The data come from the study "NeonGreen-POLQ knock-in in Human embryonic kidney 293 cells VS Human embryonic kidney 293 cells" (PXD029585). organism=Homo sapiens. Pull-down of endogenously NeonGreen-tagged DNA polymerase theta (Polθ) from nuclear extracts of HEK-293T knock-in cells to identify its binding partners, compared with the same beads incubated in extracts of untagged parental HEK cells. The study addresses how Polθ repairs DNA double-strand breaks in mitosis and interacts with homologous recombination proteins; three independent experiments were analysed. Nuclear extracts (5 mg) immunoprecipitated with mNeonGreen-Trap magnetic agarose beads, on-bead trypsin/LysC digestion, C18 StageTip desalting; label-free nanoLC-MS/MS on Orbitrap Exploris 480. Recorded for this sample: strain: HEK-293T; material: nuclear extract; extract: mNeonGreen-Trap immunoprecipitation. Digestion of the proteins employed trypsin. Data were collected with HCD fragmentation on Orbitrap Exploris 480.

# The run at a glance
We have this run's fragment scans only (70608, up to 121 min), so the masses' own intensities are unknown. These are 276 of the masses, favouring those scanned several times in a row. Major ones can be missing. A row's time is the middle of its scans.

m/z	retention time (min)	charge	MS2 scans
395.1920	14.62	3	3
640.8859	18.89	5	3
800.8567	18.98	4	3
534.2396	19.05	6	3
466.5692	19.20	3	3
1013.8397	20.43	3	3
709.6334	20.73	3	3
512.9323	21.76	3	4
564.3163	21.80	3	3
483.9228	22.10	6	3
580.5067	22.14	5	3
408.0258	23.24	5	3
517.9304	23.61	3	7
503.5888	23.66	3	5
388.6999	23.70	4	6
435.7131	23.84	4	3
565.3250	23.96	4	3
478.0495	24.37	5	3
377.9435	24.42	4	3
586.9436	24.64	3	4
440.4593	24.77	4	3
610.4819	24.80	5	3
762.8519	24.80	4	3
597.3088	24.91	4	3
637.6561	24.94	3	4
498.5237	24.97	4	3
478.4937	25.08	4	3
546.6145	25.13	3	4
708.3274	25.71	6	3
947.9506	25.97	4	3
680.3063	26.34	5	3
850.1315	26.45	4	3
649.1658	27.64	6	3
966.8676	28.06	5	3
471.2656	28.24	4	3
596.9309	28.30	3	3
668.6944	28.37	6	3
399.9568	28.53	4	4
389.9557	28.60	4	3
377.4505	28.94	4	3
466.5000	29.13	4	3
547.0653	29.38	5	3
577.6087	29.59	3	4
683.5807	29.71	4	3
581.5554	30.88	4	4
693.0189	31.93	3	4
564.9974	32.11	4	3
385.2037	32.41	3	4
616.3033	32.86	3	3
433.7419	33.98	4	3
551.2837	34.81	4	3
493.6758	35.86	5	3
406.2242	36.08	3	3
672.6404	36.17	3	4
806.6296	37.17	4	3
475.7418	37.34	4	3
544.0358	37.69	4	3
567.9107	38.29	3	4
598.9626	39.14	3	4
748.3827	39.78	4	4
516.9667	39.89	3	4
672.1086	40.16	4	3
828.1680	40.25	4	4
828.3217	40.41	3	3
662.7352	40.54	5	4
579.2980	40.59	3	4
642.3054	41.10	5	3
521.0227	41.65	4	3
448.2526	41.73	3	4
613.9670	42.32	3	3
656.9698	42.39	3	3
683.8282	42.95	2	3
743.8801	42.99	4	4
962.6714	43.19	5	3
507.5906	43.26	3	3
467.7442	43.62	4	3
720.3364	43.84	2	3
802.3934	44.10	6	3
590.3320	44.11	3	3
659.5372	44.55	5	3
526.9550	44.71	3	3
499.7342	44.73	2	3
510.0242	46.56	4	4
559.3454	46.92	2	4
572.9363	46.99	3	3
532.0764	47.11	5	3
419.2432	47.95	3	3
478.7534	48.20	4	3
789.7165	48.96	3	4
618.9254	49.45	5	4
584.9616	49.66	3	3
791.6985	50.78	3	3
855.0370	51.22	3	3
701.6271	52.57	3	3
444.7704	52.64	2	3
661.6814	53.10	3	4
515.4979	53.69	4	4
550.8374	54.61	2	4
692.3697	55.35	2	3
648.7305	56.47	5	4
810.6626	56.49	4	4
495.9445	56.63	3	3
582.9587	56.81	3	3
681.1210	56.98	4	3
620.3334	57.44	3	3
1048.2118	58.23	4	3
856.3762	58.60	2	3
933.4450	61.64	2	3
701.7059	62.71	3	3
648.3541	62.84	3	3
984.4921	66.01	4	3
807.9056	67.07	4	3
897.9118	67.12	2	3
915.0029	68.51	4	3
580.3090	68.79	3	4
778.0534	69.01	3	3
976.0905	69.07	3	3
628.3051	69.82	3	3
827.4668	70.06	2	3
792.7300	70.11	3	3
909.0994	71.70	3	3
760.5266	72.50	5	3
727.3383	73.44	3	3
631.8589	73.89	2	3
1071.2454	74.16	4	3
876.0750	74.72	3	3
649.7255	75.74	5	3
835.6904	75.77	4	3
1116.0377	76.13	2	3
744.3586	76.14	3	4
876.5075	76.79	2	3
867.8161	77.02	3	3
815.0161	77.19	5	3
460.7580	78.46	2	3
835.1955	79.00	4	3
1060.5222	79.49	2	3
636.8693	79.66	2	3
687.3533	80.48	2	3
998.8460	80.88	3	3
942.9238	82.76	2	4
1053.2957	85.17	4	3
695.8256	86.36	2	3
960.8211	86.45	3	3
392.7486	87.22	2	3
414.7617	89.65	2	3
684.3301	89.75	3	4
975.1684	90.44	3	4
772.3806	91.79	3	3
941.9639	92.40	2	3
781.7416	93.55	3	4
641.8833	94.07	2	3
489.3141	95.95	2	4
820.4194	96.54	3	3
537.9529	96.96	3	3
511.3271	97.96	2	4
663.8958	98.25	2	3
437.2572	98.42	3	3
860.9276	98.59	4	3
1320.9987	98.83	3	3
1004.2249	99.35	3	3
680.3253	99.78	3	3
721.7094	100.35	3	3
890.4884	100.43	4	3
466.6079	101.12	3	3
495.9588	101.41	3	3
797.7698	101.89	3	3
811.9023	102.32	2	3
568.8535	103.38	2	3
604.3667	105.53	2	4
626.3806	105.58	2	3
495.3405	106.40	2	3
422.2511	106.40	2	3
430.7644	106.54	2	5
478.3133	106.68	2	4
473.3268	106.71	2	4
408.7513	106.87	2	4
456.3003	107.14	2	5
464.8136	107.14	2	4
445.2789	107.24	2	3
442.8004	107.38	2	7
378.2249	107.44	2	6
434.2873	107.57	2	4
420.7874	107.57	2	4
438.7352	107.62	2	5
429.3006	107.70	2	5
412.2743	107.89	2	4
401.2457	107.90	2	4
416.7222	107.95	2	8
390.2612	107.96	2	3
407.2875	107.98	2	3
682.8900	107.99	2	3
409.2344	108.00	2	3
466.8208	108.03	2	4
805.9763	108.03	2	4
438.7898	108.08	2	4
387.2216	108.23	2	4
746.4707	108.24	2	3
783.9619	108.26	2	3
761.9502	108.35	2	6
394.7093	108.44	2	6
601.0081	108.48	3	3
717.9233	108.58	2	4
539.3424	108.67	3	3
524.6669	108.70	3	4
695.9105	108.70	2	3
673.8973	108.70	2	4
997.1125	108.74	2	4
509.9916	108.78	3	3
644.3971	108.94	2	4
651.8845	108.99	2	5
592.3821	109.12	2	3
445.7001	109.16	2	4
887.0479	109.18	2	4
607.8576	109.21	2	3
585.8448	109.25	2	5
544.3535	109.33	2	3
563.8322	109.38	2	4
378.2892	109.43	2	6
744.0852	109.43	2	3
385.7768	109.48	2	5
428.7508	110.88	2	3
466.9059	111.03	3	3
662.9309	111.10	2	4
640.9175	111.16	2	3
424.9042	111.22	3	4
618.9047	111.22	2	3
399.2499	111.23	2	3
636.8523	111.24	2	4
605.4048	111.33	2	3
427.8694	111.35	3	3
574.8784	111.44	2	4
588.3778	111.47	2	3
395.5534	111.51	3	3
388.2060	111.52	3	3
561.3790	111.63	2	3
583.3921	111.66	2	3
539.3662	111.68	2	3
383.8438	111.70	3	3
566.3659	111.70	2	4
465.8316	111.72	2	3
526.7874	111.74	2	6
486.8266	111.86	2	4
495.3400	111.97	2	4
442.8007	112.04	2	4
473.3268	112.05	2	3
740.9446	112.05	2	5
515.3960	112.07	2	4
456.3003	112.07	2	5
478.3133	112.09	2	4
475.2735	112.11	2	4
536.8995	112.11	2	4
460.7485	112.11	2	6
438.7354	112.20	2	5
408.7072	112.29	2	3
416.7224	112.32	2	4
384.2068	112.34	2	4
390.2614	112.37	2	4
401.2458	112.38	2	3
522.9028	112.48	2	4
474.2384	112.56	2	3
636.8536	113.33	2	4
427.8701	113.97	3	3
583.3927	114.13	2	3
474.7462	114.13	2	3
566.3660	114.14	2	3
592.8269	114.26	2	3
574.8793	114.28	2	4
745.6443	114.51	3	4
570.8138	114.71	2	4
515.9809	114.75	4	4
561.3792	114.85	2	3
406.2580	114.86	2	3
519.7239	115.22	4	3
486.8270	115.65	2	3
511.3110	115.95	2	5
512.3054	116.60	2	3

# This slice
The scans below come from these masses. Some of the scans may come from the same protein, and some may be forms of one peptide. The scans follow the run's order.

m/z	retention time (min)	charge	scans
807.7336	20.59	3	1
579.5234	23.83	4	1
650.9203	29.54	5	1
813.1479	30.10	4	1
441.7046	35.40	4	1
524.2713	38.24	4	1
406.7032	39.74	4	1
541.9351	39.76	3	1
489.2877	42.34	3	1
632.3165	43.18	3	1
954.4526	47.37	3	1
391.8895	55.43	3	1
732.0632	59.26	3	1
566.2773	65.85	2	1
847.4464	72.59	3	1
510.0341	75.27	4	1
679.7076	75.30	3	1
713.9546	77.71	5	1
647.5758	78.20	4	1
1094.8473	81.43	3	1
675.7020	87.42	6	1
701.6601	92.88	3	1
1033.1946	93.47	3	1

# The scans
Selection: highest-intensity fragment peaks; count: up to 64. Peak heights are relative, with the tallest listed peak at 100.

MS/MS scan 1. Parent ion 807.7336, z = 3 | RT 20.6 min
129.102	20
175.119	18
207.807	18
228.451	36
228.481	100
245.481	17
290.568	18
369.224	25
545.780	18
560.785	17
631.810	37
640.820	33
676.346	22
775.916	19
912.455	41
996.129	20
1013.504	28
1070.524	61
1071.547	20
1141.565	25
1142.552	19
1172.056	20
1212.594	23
Peak annotations: 175.119: y(1); 369.224: y(3); 912.455: y(9); 1013.504: y(10); 1070.524: y(11); 1141.565: y(12); 1212.594: y(13); 1142.552: y(24) 2+; 640.820: b(13) 2+; 676.346: b(14) 2+; 560.785: b(11)-H2O 2+; 631.810: b(13)-H2O 2+
Best match: HRGEKEAAGTTAAAGTGGATEQPPR
Conf.: 0.90

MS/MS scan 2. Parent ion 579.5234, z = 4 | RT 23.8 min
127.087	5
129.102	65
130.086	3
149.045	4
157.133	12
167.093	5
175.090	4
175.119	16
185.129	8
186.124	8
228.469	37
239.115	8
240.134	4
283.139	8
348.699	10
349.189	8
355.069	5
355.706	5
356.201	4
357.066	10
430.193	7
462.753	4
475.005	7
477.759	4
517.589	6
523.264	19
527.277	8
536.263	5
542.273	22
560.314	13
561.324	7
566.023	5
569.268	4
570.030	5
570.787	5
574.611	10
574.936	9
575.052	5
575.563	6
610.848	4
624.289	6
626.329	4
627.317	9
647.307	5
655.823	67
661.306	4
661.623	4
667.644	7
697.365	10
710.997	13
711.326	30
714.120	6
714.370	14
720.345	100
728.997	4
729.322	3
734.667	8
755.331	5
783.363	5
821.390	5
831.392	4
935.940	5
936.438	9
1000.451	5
Peak annotations: 175.119: y(1); 560.314: y(5); 697.365: y(6); 349.189: y(6) 2+; 477.759: y(8) 2+; 542.273: y(9) 2+; 821.390: y(14) 2+; 935.940: y(16) 2+; 624.289: y(16) 3+; 1000.451: y(17) 2+; 710.997: y(18) 3+; 734.667: y(19) 3+; 185.129: b(2); 157.133: a(2); 711.326: y(18) 3+ M+1; 936.438: y(16) 2+ M+1
Best match: IAMENDDGRTEEEKHSAVQR
Conf.: 0.99

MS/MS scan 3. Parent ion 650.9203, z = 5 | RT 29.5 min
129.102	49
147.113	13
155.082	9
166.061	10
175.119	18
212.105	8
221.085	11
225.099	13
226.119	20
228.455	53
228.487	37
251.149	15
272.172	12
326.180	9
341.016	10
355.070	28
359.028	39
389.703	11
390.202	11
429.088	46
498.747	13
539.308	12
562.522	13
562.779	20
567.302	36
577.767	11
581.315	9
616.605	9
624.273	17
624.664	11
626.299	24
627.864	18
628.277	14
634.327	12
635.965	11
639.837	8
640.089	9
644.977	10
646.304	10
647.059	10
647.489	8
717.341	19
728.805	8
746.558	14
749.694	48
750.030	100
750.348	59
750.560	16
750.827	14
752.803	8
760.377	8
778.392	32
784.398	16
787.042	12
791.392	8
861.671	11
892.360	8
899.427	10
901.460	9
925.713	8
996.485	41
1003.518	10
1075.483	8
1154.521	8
Peak annotations: 175.119: y(1); 784.398: y(9); 899.427: y(10); 996.485: y(11); 498.747: y(11) 2+; 717.341: y(22) 3+; 749.694: y(23) 3+; 567.302: b(6); 778.392: b(9); 389.703: b(9) 2+; 1003.518: b(11); 760.377: b(9)-H2O; 539.308: a(6); 212.105: internal-PGG; 226.119: internal-PGA; 390.202: b(9) 2+ M+1; 750.030: y(23) 3+ M+1
Best match: GRQPGAPGGPQPPGSDRNQCPAKPDGGGAPNGVR selected as M+1
Conf.: 0.60

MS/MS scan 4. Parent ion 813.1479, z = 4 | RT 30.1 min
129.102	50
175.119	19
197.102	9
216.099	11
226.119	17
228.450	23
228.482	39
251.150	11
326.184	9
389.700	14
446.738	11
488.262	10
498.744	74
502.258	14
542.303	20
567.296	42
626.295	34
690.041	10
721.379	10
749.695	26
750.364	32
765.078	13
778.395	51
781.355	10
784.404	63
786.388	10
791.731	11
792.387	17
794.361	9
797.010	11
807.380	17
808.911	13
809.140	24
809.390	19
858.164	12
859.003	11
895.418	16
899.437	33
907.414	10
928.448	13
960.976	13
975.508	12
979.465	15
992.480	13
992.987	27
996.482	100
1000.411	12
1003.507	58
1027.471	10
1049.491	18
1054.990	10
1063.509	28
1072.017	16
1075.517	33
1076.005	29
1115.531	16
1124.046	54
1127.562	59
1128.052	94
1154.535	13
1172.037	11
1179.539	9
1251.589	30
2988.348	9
Peak annotations: 175.119: y(1); 542.303: y(5); 784.404: y(9); 899.437: y(10); 996.482: y(11); 498.744: y(11) 2+; 1075.517: y(22) 2+; 1124.046: y(23) 2+; 749.695: y(23) 3+; 792.387: y(24) 3+; 567.296: b(6); 721.379: b(8); 778.395: b(9); 389.700: b(9) 2+; 1003.507: b(11); 502.258: b(11) 2+; 979.465: b(20) 2+; 1063.509: b(22) 2+; 1127.562: b(23) 2+; 1115.531: y(23)-NH3 2+; 1179.539: y(24)-NH3 2+; 197.102: b(2)-NH3; 1054.990: b(22)-NH3 2+; 975.508: a(11); 226.119: internal-QP
Best match: GRQPGAPGGPQPPGSDRNQCPAKPDGGGAPNGVR
Conf.: 0.90

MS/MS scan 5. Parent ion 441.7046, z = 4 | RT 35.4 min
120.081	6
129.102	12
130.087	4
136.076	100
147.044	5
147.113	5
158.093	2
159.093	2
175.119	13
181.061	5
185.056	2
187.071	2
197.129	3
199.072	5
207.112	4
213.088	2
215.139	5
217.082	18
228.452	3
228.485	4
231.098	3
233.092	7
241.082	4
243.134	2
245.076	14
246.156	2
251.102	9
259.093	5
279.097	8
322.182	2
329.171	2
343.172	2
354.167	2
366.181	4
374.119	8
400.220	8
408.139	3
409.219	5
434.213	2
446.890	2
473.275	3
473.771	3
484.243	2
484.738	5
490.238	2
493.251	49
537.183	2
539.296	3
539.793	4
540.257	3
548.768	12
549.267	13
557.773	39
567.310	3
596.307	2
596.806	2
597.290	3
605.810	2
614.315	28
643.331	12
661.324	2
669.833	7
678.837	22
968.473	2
Peak annotations: 175.119: y(1); 409.219: y(3); 643.331: y(5); 400.220: y(6) 2+; 493.251: y(8) 2+; 329.171: y(8) 3+; 557.773: y(9) 2+; 614.315: y(10) 2+; 678.837: y(11) 2+; 279.097: b(2); 408.139: b(3); 537.183: b(4); 158.093: y(1)-NH3; 968.473: y(8)-NH3; 484.243: y(8)-H2O 2+; 484.738: y(8)-NH3 2+; 548.768: y(9)-H2O 2+; 669.833: y(11)-H2O 2+; 251.102: a(2); 187.071: internal-EG; 215.139: internal-EL-CO; 217.082: internal-DE-CO; 231.098: internal-EE-CO; 241.082: internal-EE-H2O; 243.134: internal-EL; 245.076: internal-DE; 259.093: internal-EE; 343.172: internal-GER; 374.119: internal-DEE; 120.081: F immonium; 136.076: Y immonium; 549.267: y(9)-H2O 2+ M+1
Best match: YDEELEGERPHSFR
Conf.: 0.99

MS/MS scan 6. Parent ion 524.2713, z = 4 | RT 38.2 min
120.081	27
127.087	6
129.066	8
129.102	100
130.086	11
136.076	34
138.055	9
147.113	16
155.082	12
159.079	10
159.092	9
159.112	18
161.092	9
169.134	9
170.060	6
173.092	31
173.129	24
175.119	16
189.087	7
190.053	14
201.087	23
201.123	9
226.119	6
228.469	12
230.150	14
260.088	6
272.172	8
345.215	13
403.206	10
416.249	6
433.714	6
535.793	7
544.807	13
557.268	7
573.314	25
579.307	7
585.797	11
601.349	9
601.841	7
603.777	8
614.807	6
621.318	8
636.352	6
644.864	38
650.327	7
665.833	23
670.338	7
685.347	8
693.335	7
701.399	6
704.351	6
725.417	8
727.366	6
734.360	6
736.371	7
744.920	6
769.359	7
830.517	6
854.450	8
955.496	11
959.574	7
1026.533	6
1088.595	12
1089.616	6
Peak annotations: 147.113: y(1); 830.517: y(7); 959.574: y(8); 1088.595: y(9); 544.807: y(9) 2+; 601.349: y(10) 2+; 644.864: y(11) 2+; 701.399: y(12) 2+; 744.920: y(13) 2+; 189.087: b(2); 129.102: y(1)-H2O; 130.086: y(1)-NH3; 201.123: y(2)-NH3; 535.793: y(9)-H2O 2+; 636.352: y(11)-NH3 2+; 161.092: a(2); 260.088: internal-SGD
Best match: TSSGDASSLSIEETNKLRAK
Conf.: 0.90

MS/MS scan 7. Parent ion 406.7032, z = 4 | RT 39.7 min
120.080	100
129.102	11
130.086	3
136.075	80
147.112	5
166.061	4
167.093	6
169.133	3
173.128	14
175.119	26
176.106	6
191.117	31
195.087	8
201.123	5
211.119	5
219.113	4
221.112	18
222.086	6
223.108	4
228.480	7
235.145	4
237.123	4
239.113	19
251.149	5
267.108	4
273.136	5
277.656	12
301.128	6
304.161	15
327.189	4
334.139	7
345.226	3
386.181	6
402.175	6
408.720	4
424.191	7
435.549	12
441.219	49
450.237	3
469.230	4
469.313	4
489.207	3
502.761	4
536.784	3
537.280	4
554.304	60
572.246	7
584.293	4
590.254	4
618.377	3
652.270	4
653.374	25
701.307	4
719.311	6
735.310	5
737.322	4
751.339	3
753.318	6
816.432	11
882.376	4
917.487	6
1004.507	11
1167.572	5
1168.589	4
Peak annotations: 175.119: y(1); 304.161: y(2); 441.219: y(3); 221.112: y(3) 2+; 554.304: y(4); 277.656: y(4) 2+; 653.374: y(5); 327.189: y(5) 2+; 816.432: y(6); 408.720: y(6) 2+; 917.487: y(7); 1004.507: y(8); 502.761: y(8) 2+; 1167.572: y(9); 584.293: y(9) 2+; 435.549: y(10) 3+; 469.230: y(11) 3+; 219.113: b(2); 424.191: y(3)-NH3; 537.280: y(4)-NH3; 450.237: y(7)-H2O 2+; 191.117: a(2); 211.119: internal-TH-CO; 239.113: internal-TH; 251.149: internal-LH; 267.108: internal-HE; 273.136: internal-HY-CO; 301.128: internal-HY; 386.181: internal-FTH; 402.175: internal-THY; 489.207: internal-THYS; 120.080: F immonium; 136.075: Y immonium
Best match: AFTHYSTYVLHER
Conf.: 0.99

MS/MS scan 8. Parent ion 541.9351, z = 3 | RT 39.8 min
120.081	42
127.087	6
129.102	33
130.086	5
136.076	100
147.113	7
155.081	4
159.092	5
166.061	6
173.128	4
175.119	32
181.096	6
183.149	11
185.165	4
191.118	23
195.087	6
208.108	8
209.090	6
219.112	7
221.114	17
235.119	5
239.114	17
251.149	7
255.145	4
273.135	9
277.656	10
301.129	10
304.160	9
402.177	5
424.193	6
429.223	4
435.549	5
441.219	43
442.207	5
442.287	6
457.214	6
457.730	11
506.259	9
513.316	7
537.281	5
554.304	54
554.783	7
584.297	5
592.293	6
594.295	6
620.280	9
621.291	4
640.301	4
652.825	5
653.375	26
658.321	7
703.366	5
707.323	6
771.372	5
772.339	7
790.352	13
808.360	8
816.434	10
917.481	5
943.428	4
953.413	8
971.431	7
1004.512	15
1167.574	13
The same neutral mass as scan 7, at another charge and at about the same time. The peaks in common include that scan's y(4) 2+, y(5), y(6), y(7), y(8), y(9), y(9) 2+ and y(10) 3+.
Peak annotations: 175.119: y(1); 304.160: y(2); 441.219: y(3); 221.114: y(3) 2+; 554.304: y(4); 277.656: y(4) 2+; 653.375: y(5); 816.434: y(6); 917.481: y(7); 1004.512: y(8); 1167.574: y(9); 584.297: y(9) 2+; 652.825: y(10) 2+; 435.549: y(10) 3+; 219.112: b(2); 457.214: b(4); 620.280: b(5); 707.323: b(6); 808.360: b(7); 971.431: b(8); 592.293: b(10) 2+; 424.193: y(3)-NH3; 537.281: y(4)-NH3; 790.352: b(7)-H2O; 953.413: b(8)-H2O; 191.118: a(2); 429.223: a(4); 943.428: a(8); 239.114: internal-TH; 251.149: internal-LH; 273.135: internal-HY-CO; 301.129: internal-HY; 402.177: internal-THY; 120.081: F immonium; 136.076: Y immonium
Best match: AFTHYSTYVLHER
Conf.: 0.99

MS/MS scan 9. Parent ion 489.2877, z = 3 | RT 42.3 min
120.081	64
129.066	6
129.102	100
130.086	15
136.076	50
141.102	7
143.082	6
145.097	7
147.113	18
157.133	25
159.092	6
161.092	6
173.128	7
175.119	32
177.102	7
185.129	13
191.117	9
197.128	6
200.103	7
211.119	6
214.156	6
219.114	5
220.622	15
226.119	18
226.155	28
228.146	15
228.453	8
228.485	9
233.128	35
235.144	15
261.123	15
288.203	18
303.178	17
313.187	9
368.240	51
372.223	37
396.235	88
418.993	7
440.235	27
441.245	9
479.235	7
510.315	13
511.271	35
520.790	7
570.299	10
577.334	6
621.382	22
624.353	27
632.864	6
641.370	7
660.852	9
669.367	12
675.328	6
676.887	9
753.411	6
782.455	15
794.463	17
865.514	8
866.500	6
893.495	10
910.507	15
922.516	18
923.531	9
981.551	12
Peak annotations: 147.113: y(1); 372.223: y(3); 520.790: y(9) 2+; 577.334: y(10) 2+; 641.370: y(11) 2+; 676.887: y(12) 2+; 185.129: b(2); 313.187: b(3); 129.102: y(1)-H2O; 130.086: y(1)-NH3; 157.133: a(2)
Best match: LAQLVGRLQDPQK
Conf.: 0.90

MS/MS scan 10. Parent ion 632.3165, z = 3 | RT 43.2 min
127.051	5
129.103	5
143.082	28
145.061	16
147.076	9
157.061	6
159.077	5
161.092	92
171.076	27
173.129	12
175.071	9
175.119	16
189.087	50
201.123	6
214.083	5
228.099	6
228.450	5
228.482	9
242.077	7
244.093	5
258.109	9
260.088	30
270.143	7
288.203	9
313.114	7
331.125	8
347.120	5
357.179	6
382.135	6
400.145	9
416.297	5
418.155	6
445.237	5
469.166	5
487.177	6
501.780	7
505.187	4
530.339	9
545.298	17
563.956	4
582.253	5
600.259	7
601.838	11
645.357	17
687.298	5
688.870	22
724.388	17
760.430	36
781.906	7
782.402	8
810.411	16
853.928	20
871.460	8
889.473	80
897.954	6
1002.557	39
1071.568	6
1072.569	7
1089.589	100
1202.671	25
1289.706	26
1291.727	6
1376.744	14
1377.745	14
Against scan 6, this peptide measures about 199.13 Da lighter. Shared peaks include scan 6's b(2). Moved by the same mass, divided by the ion's charge: scan 6's y(8) to 760.430 (y(6) here), y(9) to 889.473 (y(7) here), y(9) 2+ to 445.237 (y(7) 2+ here), y(10) 2+ to 501.780 (y(8) 2+ here), y(11) 2+ to 545.298 (y(9) 2+ here).
Peak annotations: 175.119: y(1); 288.203: y(2); 416.297: y(3); 530.339: y(4); 760.430: y(6); 889.473: y(7); 445.237: y(7) 2+; 1002.557: y(8); 501.780: y(8) 2+; 1089.589: y(9); 545.298: y(9) 2+; 1202.671: y(10); 601.838: y(10) 2+; 1289.706: y(11); 645.357: y(11) 2+; 1376.744: y(12); 688.870: y(12) 2+; 724.388: y(13) 2+; 781.906: y(14) 2+; 810.411: y(15) 2+; 853.928: y(16) 2+; 189.087: b(2); 871.460: y(7)-H2O; 1071.568: y(9)-H2O; 1072.569: y(9)-NH3; 171.076: b(2)-H2O; 258.109: b(3)-H2O; 161.092: a(2); 127.051: internal-SG-H2O; 145.061: internal-SG; 147.076: internal-SS-CO; 157.061: internal-SS-H2O; 159.077: internal-AS; 173.129: internal-SL-CO; 175.071: internal-SS; 201.123: internal-SL; 242.077: internal-SGD-H2O; 244.093: internal-GDA; 260.088: internal-SGD; 331.125: internal-SGDA; 347.120: internal-SSGD; 782.402: y(14) 2+ M+1; 1377.745: y(12) M+1
Best match: TSSGDASSLSIEETNKLR
Conf.: 0.99

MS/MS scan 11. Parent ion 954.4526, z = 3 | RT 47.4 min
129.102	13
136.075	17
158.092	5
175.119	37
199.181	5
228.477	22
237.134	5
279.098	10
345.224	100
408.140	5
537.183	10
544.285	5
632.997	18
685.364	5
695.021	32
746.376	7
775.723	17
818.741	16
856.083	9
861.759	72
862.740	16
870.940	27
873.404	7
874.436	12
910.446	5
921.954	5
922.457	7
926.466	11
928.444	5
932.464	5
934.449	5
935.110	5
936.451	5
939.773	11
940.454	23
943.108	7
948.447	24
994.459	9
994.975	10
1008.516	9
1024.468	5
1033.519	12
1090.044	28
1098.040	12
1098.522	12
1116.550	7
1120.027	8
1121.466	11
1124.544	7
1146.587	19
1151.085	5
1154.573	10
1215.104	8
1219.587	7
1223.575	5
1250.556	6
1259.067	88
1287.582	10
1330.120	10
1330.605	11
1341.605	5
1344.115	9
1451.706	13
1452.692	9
Against scan 5, this peptide measures about 1097.55 Da heavier. Shared peaks include that scan's b(2), b(3), b(4) and y(1).
Peak annotations: 175.119: y(1); 345.224: y(3); 746.376: y(8); 874.436: y(9); 1116.550: y(11); 870.940: y(16) 2+; 818.741: y(22) 3+; 861.759: y(23) 3+; 279.098: b(2); 408.140: b(3); 537.183: b(4); 1121.466: b(9); 873.404: b(14) 2+; 994.459: b(16) 2+; 1259.067: b(22) 2+; 1287.582: b(23) 2+; 1344.115: b(24) 2+; 158.092: y(1)-NH3; 1033.519: y(19)-NH3 2+; 1098.040: y(20)-NH3 2+; 1154.573: y(21)-NH3 2+; 1250.556: b(22)-NH3 2+; 948.447: p-H2O 3+; 136.075: Y immonium
Best match: YDEELEGERPHSFRLEQGGTADGLR
Conf.: 0.90

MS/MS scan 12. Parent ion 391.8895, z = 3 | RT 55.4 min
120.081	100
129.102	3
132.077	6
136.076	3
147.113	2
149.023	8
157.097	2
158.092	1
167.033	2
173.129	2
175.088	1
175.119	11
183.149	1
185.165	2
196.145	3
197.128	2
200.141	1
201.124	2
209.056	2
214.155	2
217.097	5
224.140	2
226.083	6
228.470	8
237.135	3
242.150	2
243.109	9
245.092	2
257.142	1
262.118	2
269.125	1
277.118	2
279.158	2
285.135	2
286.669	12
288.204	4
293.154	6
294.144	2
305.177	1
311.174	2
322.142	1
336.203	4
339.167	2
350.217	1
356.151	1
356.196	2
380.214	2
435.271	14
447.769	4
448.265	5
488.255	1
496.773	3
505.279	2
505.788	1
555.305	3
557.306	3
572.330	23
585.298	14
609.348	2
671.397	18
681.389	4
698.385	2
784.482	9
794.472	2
Peak annotations: 175.119: y(1); 288.204: y(2); 435.271: y(3); 572.330: y(4); 286.669: y(4) 2+; 671.397: y(5); 336.203: y(5) 2+; 784.482: y(6); 262.118: b(2); 158.092: y(1)-NH3; 555.305: y(4)-NH3; 448.265: y(7)-NH3 2+; 505.279: y(8)-NH3 2+; 245.092: b(2)-NH3; 585.298: b(5)-NH3; 214.155: internal-QL-CO; 237.135: internal-VH; 242.150: internal-QL; 243.109: internal-NQ; 257.142: internal-HF-CO; 285.135: internal-HF; 350.217: internal-LVH; 120.081: F immonium
Best match: FNQLVHFLR
Conf.: 0.99

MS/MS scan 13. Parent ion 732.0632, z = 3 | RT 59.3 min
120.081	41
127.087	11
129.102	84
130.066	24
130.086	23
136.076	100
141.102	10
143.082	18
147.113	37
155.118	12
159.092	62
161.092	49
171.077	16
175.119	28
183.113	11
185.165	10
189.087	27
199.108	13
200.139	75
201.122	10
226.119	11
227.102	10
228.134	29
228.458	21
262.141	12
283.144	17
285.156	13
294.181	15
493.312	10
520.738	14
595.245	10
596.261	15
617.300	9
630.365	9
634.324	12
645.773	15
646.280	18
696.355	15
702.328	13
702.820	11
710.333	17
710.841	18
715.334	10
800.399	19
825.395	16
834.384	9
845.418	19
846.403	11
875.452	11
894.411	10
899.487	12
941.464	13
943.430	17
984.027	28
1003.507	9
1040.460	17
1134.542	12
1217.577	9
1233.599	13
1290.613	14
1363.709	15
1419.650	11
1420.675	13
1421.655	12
Peak annotations: 147.113: y(1); 262.141: y(2); 696.355: y(6); 825.395: y(7); 1363.709: y(12); 984.027: y(18) 2+; 228.134: b(2); 285.156: b(3); 129.102: y(1)-H2O; 130.086: y(1)-NH3; 200.139: a(2); 120.081: F immonium; 136.076: Y immonium
Best match: NIGLGFKTPKEAIEGTYIDK
Conf.: 0.90

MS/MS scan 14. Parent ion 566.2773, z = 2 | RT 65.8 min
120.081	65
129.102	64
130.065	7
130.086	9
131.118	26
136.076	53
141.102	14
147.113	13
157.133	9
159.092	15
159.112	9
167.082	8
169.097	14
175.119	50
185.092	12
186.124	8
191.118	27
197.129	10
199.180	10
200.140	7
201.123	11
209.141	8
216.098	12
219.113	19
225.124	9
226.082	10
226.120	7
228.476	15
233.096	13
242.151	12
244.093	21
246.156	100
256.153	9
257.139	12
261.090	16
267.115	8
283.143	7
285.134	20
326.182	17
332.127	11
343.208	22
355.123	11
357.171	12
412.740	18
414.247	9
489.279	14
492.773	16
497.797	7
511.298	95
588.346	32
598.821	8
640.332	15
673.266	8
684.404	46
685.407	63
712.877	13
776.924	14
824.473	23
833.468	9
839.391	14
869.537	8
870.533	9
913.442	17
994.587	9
Peak annotations: 147.113: y(1); 640.332: y(6); 913.442: y(8); 219.113: b(2); 129.102: y(1)-H2O; 130.086: y(1)-NH3; 191.118: a(2); 120.081: F immonium; 159.092: W immonium
Best match: AFSWSSAFTK
Conf.: 0.90

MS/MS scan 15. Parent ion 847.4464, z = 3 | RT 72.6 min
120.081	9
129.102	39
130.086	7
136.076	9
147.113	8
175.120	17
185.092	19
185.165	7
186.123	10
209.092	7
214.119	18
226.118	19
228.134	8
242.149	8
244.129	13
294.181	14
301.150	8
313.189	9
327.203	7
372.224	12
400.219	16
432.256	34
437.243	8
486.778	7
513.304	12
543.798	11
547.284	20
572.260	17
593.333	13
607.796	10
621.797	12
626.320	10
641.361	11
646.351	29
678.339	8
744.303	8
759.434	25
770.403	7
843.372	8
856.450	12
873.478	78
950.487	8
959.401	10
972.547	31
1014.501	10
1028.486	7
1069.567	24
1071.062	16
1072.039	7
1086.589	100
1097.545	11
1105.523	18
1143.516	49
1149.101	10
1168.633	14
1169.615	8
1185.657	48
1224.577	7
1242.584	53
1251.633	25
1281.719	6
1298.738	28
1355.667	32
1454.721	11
Peak annotations: 175.120: y(1); 432.256: y(3); 547.284: y(4); 646.351: y(5); 759.434: y(6); 873.478: y(7); 437.243: y(7) 2+; 972.547: y(8); 486.778: y(8) 2+; 1086.589: y(9); 543.798: y(9) 2+; 1185.657: y(10); 593.333: y(10) 2+; 1298.738: y(11); 950.487: y(16) 2+; 1071.062: y(18) 2+; 1149.101: y(20) 2+; 244.129: b(2); 301.150: b(3); 400.219: b(4); 513.304: b(5); 641.361: b(6); 770.403: b(7); 1028.486: b(9); 1143.516: b(10); 572.260: b(10) 2+; 1242.584: b(11); 621.797: b(11) 2+; 1355.667: b(12); 678.339: b(12) 2+; 856.450: y(7)-NH3; 1069.567: y(9)-NH3; 1168.633: y(10)-NH3; 1281.719: y(11)-NH3; 226.118: b(2)-H2O; 1224.577: b(11)-H2O; 372.224: a(4); 186.123: internal-KG; 214.119: internal-VN; 228.134: internal-NL; 242.149: internal-LQ; 313.189: internal-VNV; 327.203: internal-LVN
Best match: DKGVLQEEEDVLVNVNLVDKER
Conf.: 0.98

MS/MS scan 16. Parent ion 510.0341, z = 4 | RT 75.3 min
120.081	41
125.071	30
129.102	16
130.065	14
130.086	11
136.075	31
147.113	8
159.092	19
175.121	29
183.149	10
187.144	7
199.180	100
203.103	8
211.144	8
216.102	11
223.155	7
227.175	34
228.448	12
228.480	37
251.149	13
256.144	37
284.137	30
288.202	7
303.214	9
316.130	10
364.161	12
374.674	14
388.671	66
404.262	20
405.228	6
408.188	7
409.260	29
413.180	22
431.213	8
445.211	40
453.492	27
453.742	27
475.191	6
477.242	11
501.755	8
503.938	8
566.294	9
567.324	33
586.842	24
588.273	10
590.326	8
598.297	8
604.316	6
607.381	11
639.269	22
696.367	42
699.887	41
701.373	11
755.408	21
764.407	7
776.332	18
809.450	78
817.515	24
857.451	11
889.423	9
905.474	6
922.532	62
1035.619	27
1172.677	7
Peak annotations: 175.121: y(1); 303.214: y(2); 404.262: y(3); 567.324: y(4); 696.367: y(5); 809.450: y(6); 405.228: y(6) 2+; 922.532: y(7); 1035.619: y(8); 1172.677: y(9); 586.842: y(9) 2+; 699.887: y(11) 2+; 764.407: y(12) 2+; 857.451: y(13) 2+; 604.316: y(14) 3+; 453.492: y(14) 4+; 227.175: b(2); 501.755: b(8) 2+; 755.408: y(12)-H2O 2+; 199.180: a(2); 183.149: internal-LP-CO; 211.144: internal-LP; 223.155: internal-HL-CO; 251.149: internal-HL; 256.144: internal-PW-CO; 284.137: internal-PW; 316.130: internal-WE; 364.161: internal-PEH; 413.180: internal-PWE; 477.242: internal-PEHL; 590.326: internal-PEHLI; 776.332: internal-PWEPEH; 136.075: Y immonium; 159.092: W immonium; 453.742: y(14) 4+ M+1
Best match: ILPWEPEHLILEYTKR
Conf.: 0.99

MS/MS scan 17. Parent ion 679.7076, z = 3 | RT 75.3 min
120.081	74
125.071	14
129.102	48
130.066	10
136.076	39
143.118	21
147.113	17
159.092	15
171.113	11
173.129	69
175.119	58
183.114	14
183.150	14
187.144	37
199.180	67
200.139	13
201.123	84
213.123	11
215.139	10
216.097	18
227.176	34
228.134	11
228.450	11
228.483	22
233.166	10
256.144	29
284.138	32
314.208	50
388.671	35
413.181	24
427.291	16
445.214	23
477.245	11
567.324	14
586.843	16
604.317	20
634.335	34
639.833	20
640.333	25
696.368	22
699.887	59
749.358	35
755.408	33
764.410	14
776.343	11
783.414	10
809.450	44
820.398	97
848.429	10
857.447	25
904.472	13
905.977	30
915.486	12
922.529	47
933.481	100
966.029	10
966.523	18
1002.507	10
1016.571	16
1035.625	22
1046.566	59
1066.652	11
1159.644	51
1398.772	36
The same neutral mass as scan 16, in a different charge state and at about the same time. Recurring here: that scan's y(6), y(7), y(8), y(9) 2+, y(11) 2+, y(12) 2+, y(13) 2+ and y(14) 3+.
Peak annotations: 175.119: y(1); 567.324: y(4); 696.368: y(5); 809.450: y(6); 922.529: y(7); 1035.625: y(8); 586.843: y(9) 2+; 1398.772: y(11); 699.887: y(11) 2+; 764.410: y(12) 2+; 857.447: y(13) 2+; 905.977: y(14) 2+; 604.317: y(14) 3+; 227.176: b(2); 1002.507: b(8); 755.408: y(12)-H2O 2+; 199.180: a(2); 413.181: internal-PWE; 477.245: internal-PEHL; 136.076: Y immonium; 159.092: W immonium
Best match: ILPWEPEHLILEYTKR
Conf.: 0.99
Likely also present: TVLLLADQMISR [z=2] - 201.123: b(2); 314.208: b(3); 427.291: b(4); 634.335: y(5); 749.358: y(6); 820.398: y(7); 933.481: y(8); 1046.566: y(9); 1159.644: y(10)

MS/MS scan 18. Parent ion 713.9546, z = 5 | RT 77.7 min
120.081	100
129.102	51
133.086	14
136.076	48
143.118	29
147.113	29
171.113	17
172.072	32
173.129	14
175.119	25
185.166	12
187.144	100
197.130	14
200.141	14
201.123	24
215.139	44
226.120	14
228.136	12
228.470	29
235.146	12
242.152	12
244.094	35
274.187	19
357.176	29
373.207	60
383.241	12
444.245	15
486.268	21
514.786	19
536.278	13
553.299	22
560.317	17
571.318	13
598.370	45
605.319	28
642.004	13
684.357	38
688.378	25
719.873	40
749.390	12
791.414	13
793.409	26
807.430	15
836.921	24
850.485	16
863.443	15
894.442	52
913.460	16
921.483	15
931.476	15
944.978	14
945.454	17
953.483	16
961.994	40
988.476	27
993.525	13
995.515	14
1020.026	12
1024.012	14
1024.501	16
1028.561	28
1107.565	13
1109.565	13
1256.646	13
Peak annotations: 175.119: y(1); 274.187: y(2); 605.319: y(10) 2+; 684.357: y(12) 2+; 719.873: y(13) 2+; 793.409: y(14) 2+; 836.921: y(15) 2+; 894.442: y(16) 2+; 944.978: y(17) 2+; 1024.012: y(19) 2+; 172.072: b(2); 988.476: b(9); 807.430: y(6)-H2O; 373.207: internal-IAST; 486.268: internal-LRDT; 120.081: F immonium
Best match: GNVEDFGLRDTLSIASTDSFASAAELAEHREVR selected as M+2
Conf.: 0.90

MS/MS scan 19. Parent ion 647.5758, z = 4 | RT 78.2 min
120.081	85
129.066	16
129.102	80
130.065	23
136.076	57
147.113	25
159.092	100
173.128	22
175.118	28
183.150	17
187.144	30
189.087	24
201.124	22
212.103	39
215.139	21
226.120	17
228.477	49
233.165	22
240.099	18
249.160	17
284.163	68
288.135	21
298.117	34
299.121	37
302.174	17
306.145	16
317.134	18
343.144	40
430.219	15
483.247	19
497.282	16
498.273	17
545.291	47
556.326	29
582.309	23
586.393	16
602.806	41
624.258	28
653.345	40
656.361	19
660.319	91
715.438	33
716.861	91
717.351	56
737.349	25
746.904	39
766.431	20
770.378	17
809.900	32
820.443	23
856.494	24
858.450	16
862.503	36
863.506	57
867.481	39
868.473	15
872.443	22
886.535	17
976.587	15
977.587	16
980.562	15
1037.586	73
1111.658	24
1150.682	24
Peak annotations: 175.118: y(1); 545.291: y(9) 2+; 602.806: y(10) 2+; 660.319: y(11) 2+; 716.861: y(12) 2+; 809.900: y(13) 2+; 159.092: W immonium
Best match: IKTLGEDDPWLDDTAAWIERSR
Conf.: 0.90

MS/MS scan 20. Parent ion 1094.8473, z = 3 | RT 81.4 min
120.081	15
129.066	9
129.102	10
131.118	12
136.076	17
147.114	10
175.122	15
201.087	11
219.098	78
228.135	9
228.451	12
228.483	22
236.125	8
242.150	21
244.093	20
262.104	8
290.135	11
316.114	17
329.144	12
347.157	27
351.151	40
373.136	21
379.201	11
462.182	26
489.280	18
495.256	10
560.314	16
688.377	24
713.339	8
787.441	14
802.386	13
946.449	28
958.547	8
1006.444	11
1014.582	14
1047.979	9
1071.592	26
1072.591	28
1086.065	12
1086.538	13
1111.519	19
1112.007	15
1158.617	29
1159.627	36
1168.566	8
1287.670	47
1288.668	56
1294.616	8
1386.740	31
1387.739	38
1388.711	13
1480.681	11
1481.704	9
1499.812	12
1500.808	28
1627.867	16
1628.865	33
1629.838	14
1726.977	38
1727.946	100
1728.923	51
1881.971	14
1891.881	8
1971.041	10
Peak annotations: 147.114: y(1); 379.201: y(3); 1294.616: y(11); 1480.681: y(13); 1891.881: y(17); 946.449: y(17) 2+; 1111.519: y(21) 2+; 242.150: b(2); 129.102: y(1)-H2O; 120.081: F immonium
Best match: LQEEFEATLGASDPNSLADDIDKDTDITMK
Conf.: 0.60

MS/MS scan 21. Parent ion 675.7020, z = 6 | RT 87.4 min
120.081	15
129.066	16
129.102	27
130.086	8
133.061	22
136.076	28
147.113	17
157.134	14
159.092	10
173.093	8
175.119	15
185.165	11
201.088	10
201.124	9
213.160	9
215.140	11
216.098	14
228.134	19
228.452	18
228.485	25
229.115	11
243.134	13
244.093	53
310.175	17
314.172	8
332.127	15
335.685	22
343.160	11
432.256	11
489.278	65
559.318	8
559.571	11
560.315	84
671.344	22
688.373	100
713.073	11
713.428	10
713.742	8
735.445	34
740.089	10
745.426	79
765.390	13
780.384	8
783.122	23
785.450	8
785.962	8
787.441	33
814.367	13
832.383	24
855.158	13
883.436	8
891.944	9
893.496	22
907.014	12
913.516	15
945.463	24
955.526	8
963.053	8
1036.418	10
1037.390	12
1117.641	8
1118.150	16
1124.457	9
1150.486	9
Peak annotations: 147.113: y(1); 310.175: y(2); 735.445: y(12) 2+; 713.073: y(18) 3+; 1117.641: y(19) 2+; 745.426: y(19) 3+; 783.122: y(20) 3+; 855.158: y(22) 3+; 893.496: y(23) 3+; 832.383: b(9); 945.463: b(10); 129.102: y(1)-H2O; 130.086: y(1)-NH3; 814.367: b(9)-H2O; 216.098: internal-ASG; 314.172: internal-LEA; 332.127: internal-LDC; 343.160: internal-QDV; 136.076: Y immonium; 1118.150: y(19) 2+ M+1
Best match: KDGNASGTTLLEALDCILPPTRPTDKPLRLPLQDVYK
Conf.: 0.90

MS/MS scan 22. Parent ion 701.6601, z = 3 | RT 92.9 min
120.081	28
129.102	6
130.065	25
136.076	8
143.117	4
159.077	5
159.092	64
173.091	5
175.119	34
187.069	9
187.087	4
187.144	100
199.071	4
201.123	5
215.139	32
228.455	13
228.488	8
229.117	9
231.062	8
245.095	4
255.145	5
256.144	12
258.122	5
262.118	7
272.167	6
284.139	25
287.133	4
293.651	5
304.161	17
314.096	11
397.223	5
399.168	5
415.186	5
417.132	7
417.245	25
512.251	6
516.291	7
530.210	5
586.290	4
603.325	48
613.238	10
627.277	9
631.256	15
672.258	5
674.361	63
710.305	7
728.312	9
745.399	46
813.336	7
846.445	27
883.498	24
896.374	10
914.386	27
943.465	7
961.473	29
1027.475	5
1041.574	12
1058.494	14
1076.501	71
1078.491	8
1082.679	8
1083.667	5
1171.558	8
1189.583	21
Peak annotations: 175.119: y(1); 304.161: y(2); 417.245: y(3); 603.325: y(4); 674.361: y(5); 745.399: y(6); 846.445: y(7); 961.473: y(8); 1076.501: y(9); 1189.583: y(10); 215.139: b(2); 631.256: b(6); 728.312: b(7); 914.386: b(8); 1027.475: b(9); 287.133: y(2)-NH3; 293.651: y(4)-NH3 2+; 943.465: y(8)-H2O; 1058.494: y(9)-H2O; 710.305: b(7)-H2O; 896.374: b(8)-H2O; 187.144: a(2); 159.077: internal-GE-CO; 173.091: internal-TA; 187.069: internal-GE; 201.123: internal-LD-CO; 229.117: internal-LD; 231.062: internal-DD; 256.144: internal-PW-CO; 258.122: internal-AW; 284.139: internal-PW; 397.223: internal-PWL; 399.168: internal-DPW; 512.251: internal-DPWL; 627.277: internal-PWLDD; 159.092: W immonium
Best match: TLGEDDPWLDDTAAWIER
Conf.: 0.99

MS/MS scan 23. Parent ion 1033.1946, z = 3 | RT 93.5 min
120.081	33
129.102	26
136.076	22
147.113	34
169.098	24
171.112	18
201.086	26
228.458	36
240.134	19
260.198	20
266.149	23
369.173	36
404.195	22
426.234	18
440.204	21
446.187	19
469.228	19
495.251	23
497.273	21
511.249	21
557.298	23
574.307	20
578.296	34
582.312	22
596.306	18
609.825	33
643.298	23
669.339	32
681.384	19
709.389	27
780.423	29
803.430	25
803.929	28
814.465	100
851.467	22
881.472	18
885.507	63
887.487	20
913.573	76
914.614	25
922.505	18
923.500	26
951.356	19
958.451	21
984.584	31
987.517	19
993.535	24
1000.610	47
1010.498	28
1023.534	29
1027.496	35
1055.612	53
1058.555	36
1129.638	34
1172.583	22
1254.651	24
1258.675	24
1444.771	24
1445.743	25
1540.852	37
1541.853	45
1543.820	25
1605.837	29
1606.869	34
Peak annotations: 147.113: y(1); 260.198: y(2); 913.573: y(9); 1000.610: y(10); 1129.638: y(11); 1258.675: y(12); 1444.771: y(14); 1543.820: y(15); 446.187: b(5); 1027.496: b(10); 129.102: y(1)-H2O
Best match: ASSEAPEELIVEAEVVDAEESPSATVVVIK
Conf.: 0.90

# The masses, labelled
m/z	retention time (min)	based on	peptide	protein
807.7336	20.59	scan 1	HRGEKEAAGTTAAAGTGGATEQPPR	SART1
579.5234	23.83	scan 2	IAMENDDGRTEEEKHSAVQR	ATXN2L
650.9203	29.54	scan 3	GRQPGAPGGPQPPGSDRNQCPAKPDGGGAPNGVR selected as M+1 (uncertain)	SGPP1, if the peptide is right
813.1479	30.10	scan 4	GRQPGAPGGPQPPGSDRNQCPAKPDGGGAPNGVR	SGPP1
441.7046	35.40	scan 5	YDEELEGERPHSFR	SART1
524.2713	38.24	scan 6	TSSGDASSLSIEETNKLRAK	SART1
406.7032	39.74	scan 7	AFTHYSTYVLHER	ZNF460
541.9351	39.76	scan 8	AFTHYSTYVLHER	ZNF460
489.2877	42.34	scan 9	LAQLVGRLQDPQK	SGPP1
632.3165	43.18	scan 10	TSSGDASSLSIEETNKLR	SART1
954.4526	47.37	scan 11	YDEELEGERPHSFRLEQGGTADGLR	SART1
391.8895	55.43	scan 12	FNQLVHFLR	DDX55
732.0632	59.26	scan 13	NIGLGFKTPKEAIEGTYIDK	RPS11
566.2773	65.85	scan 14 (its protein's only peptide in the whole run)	AFSWSSAFTK	ZNF92 (rests on one peptide)
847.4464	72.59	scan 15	DKGVLQEEEDVLVNVNLVDKER	SART1
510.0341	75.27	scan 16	ILPWEPEHLILEYTKR	MIGA1
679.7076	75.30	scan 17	ILPWEPEHLILEYTKR	MIGA1
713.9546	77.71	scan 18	GNVEDFGLRDTLSIASTDSFASAAELAEHREVR selected as M+2	MIGA1
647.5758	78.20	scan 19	IKTLGEDDPWLDDTAAWIERSR	SART1
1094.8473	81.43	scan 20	LQEEFEATLGASDPNSLADDIDKDTDITMK (uncertain)	MIGA1, if the peptide is right
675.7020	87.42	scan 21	KDGNASGTTLLEALDCILPPTRPTDKPLRLPLQDVYK	EEF1A1 (or a close relative)
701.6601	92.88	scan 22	TLGEDDPWLDDTAAWIER	SART1
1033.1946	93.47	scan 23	ASSEAPEELIVEAEVVDAEESPSATVVVIK	MGARP

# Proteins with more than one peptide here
- Scans 1, 5, 6, 10, 11, 15, 19 and 22: 8 peptides of U4/U6.U5 tri-snRNP-associated protein 1 (SART1, O43290). These scans cover residues 7-31, 110-129, 187-208, 278-299 and 337-361 of its 800 residues.
- Scans 4 and 9: 2 peptides of Sphingosine-1-phosphate phosphatase 1 (SGPP1, Q9BX95). These scans cover residues 7-19 and 57-90 of its 441 residues. Scan 3 may belong here too.
- Scans 16, 17 and 18: 2 peptides of Mitoguardin 1 (MIGA1, Q8NAN2). These scans cover residues 104-119 and 308-340 of its 632 residues. Scan 20 may belong here too.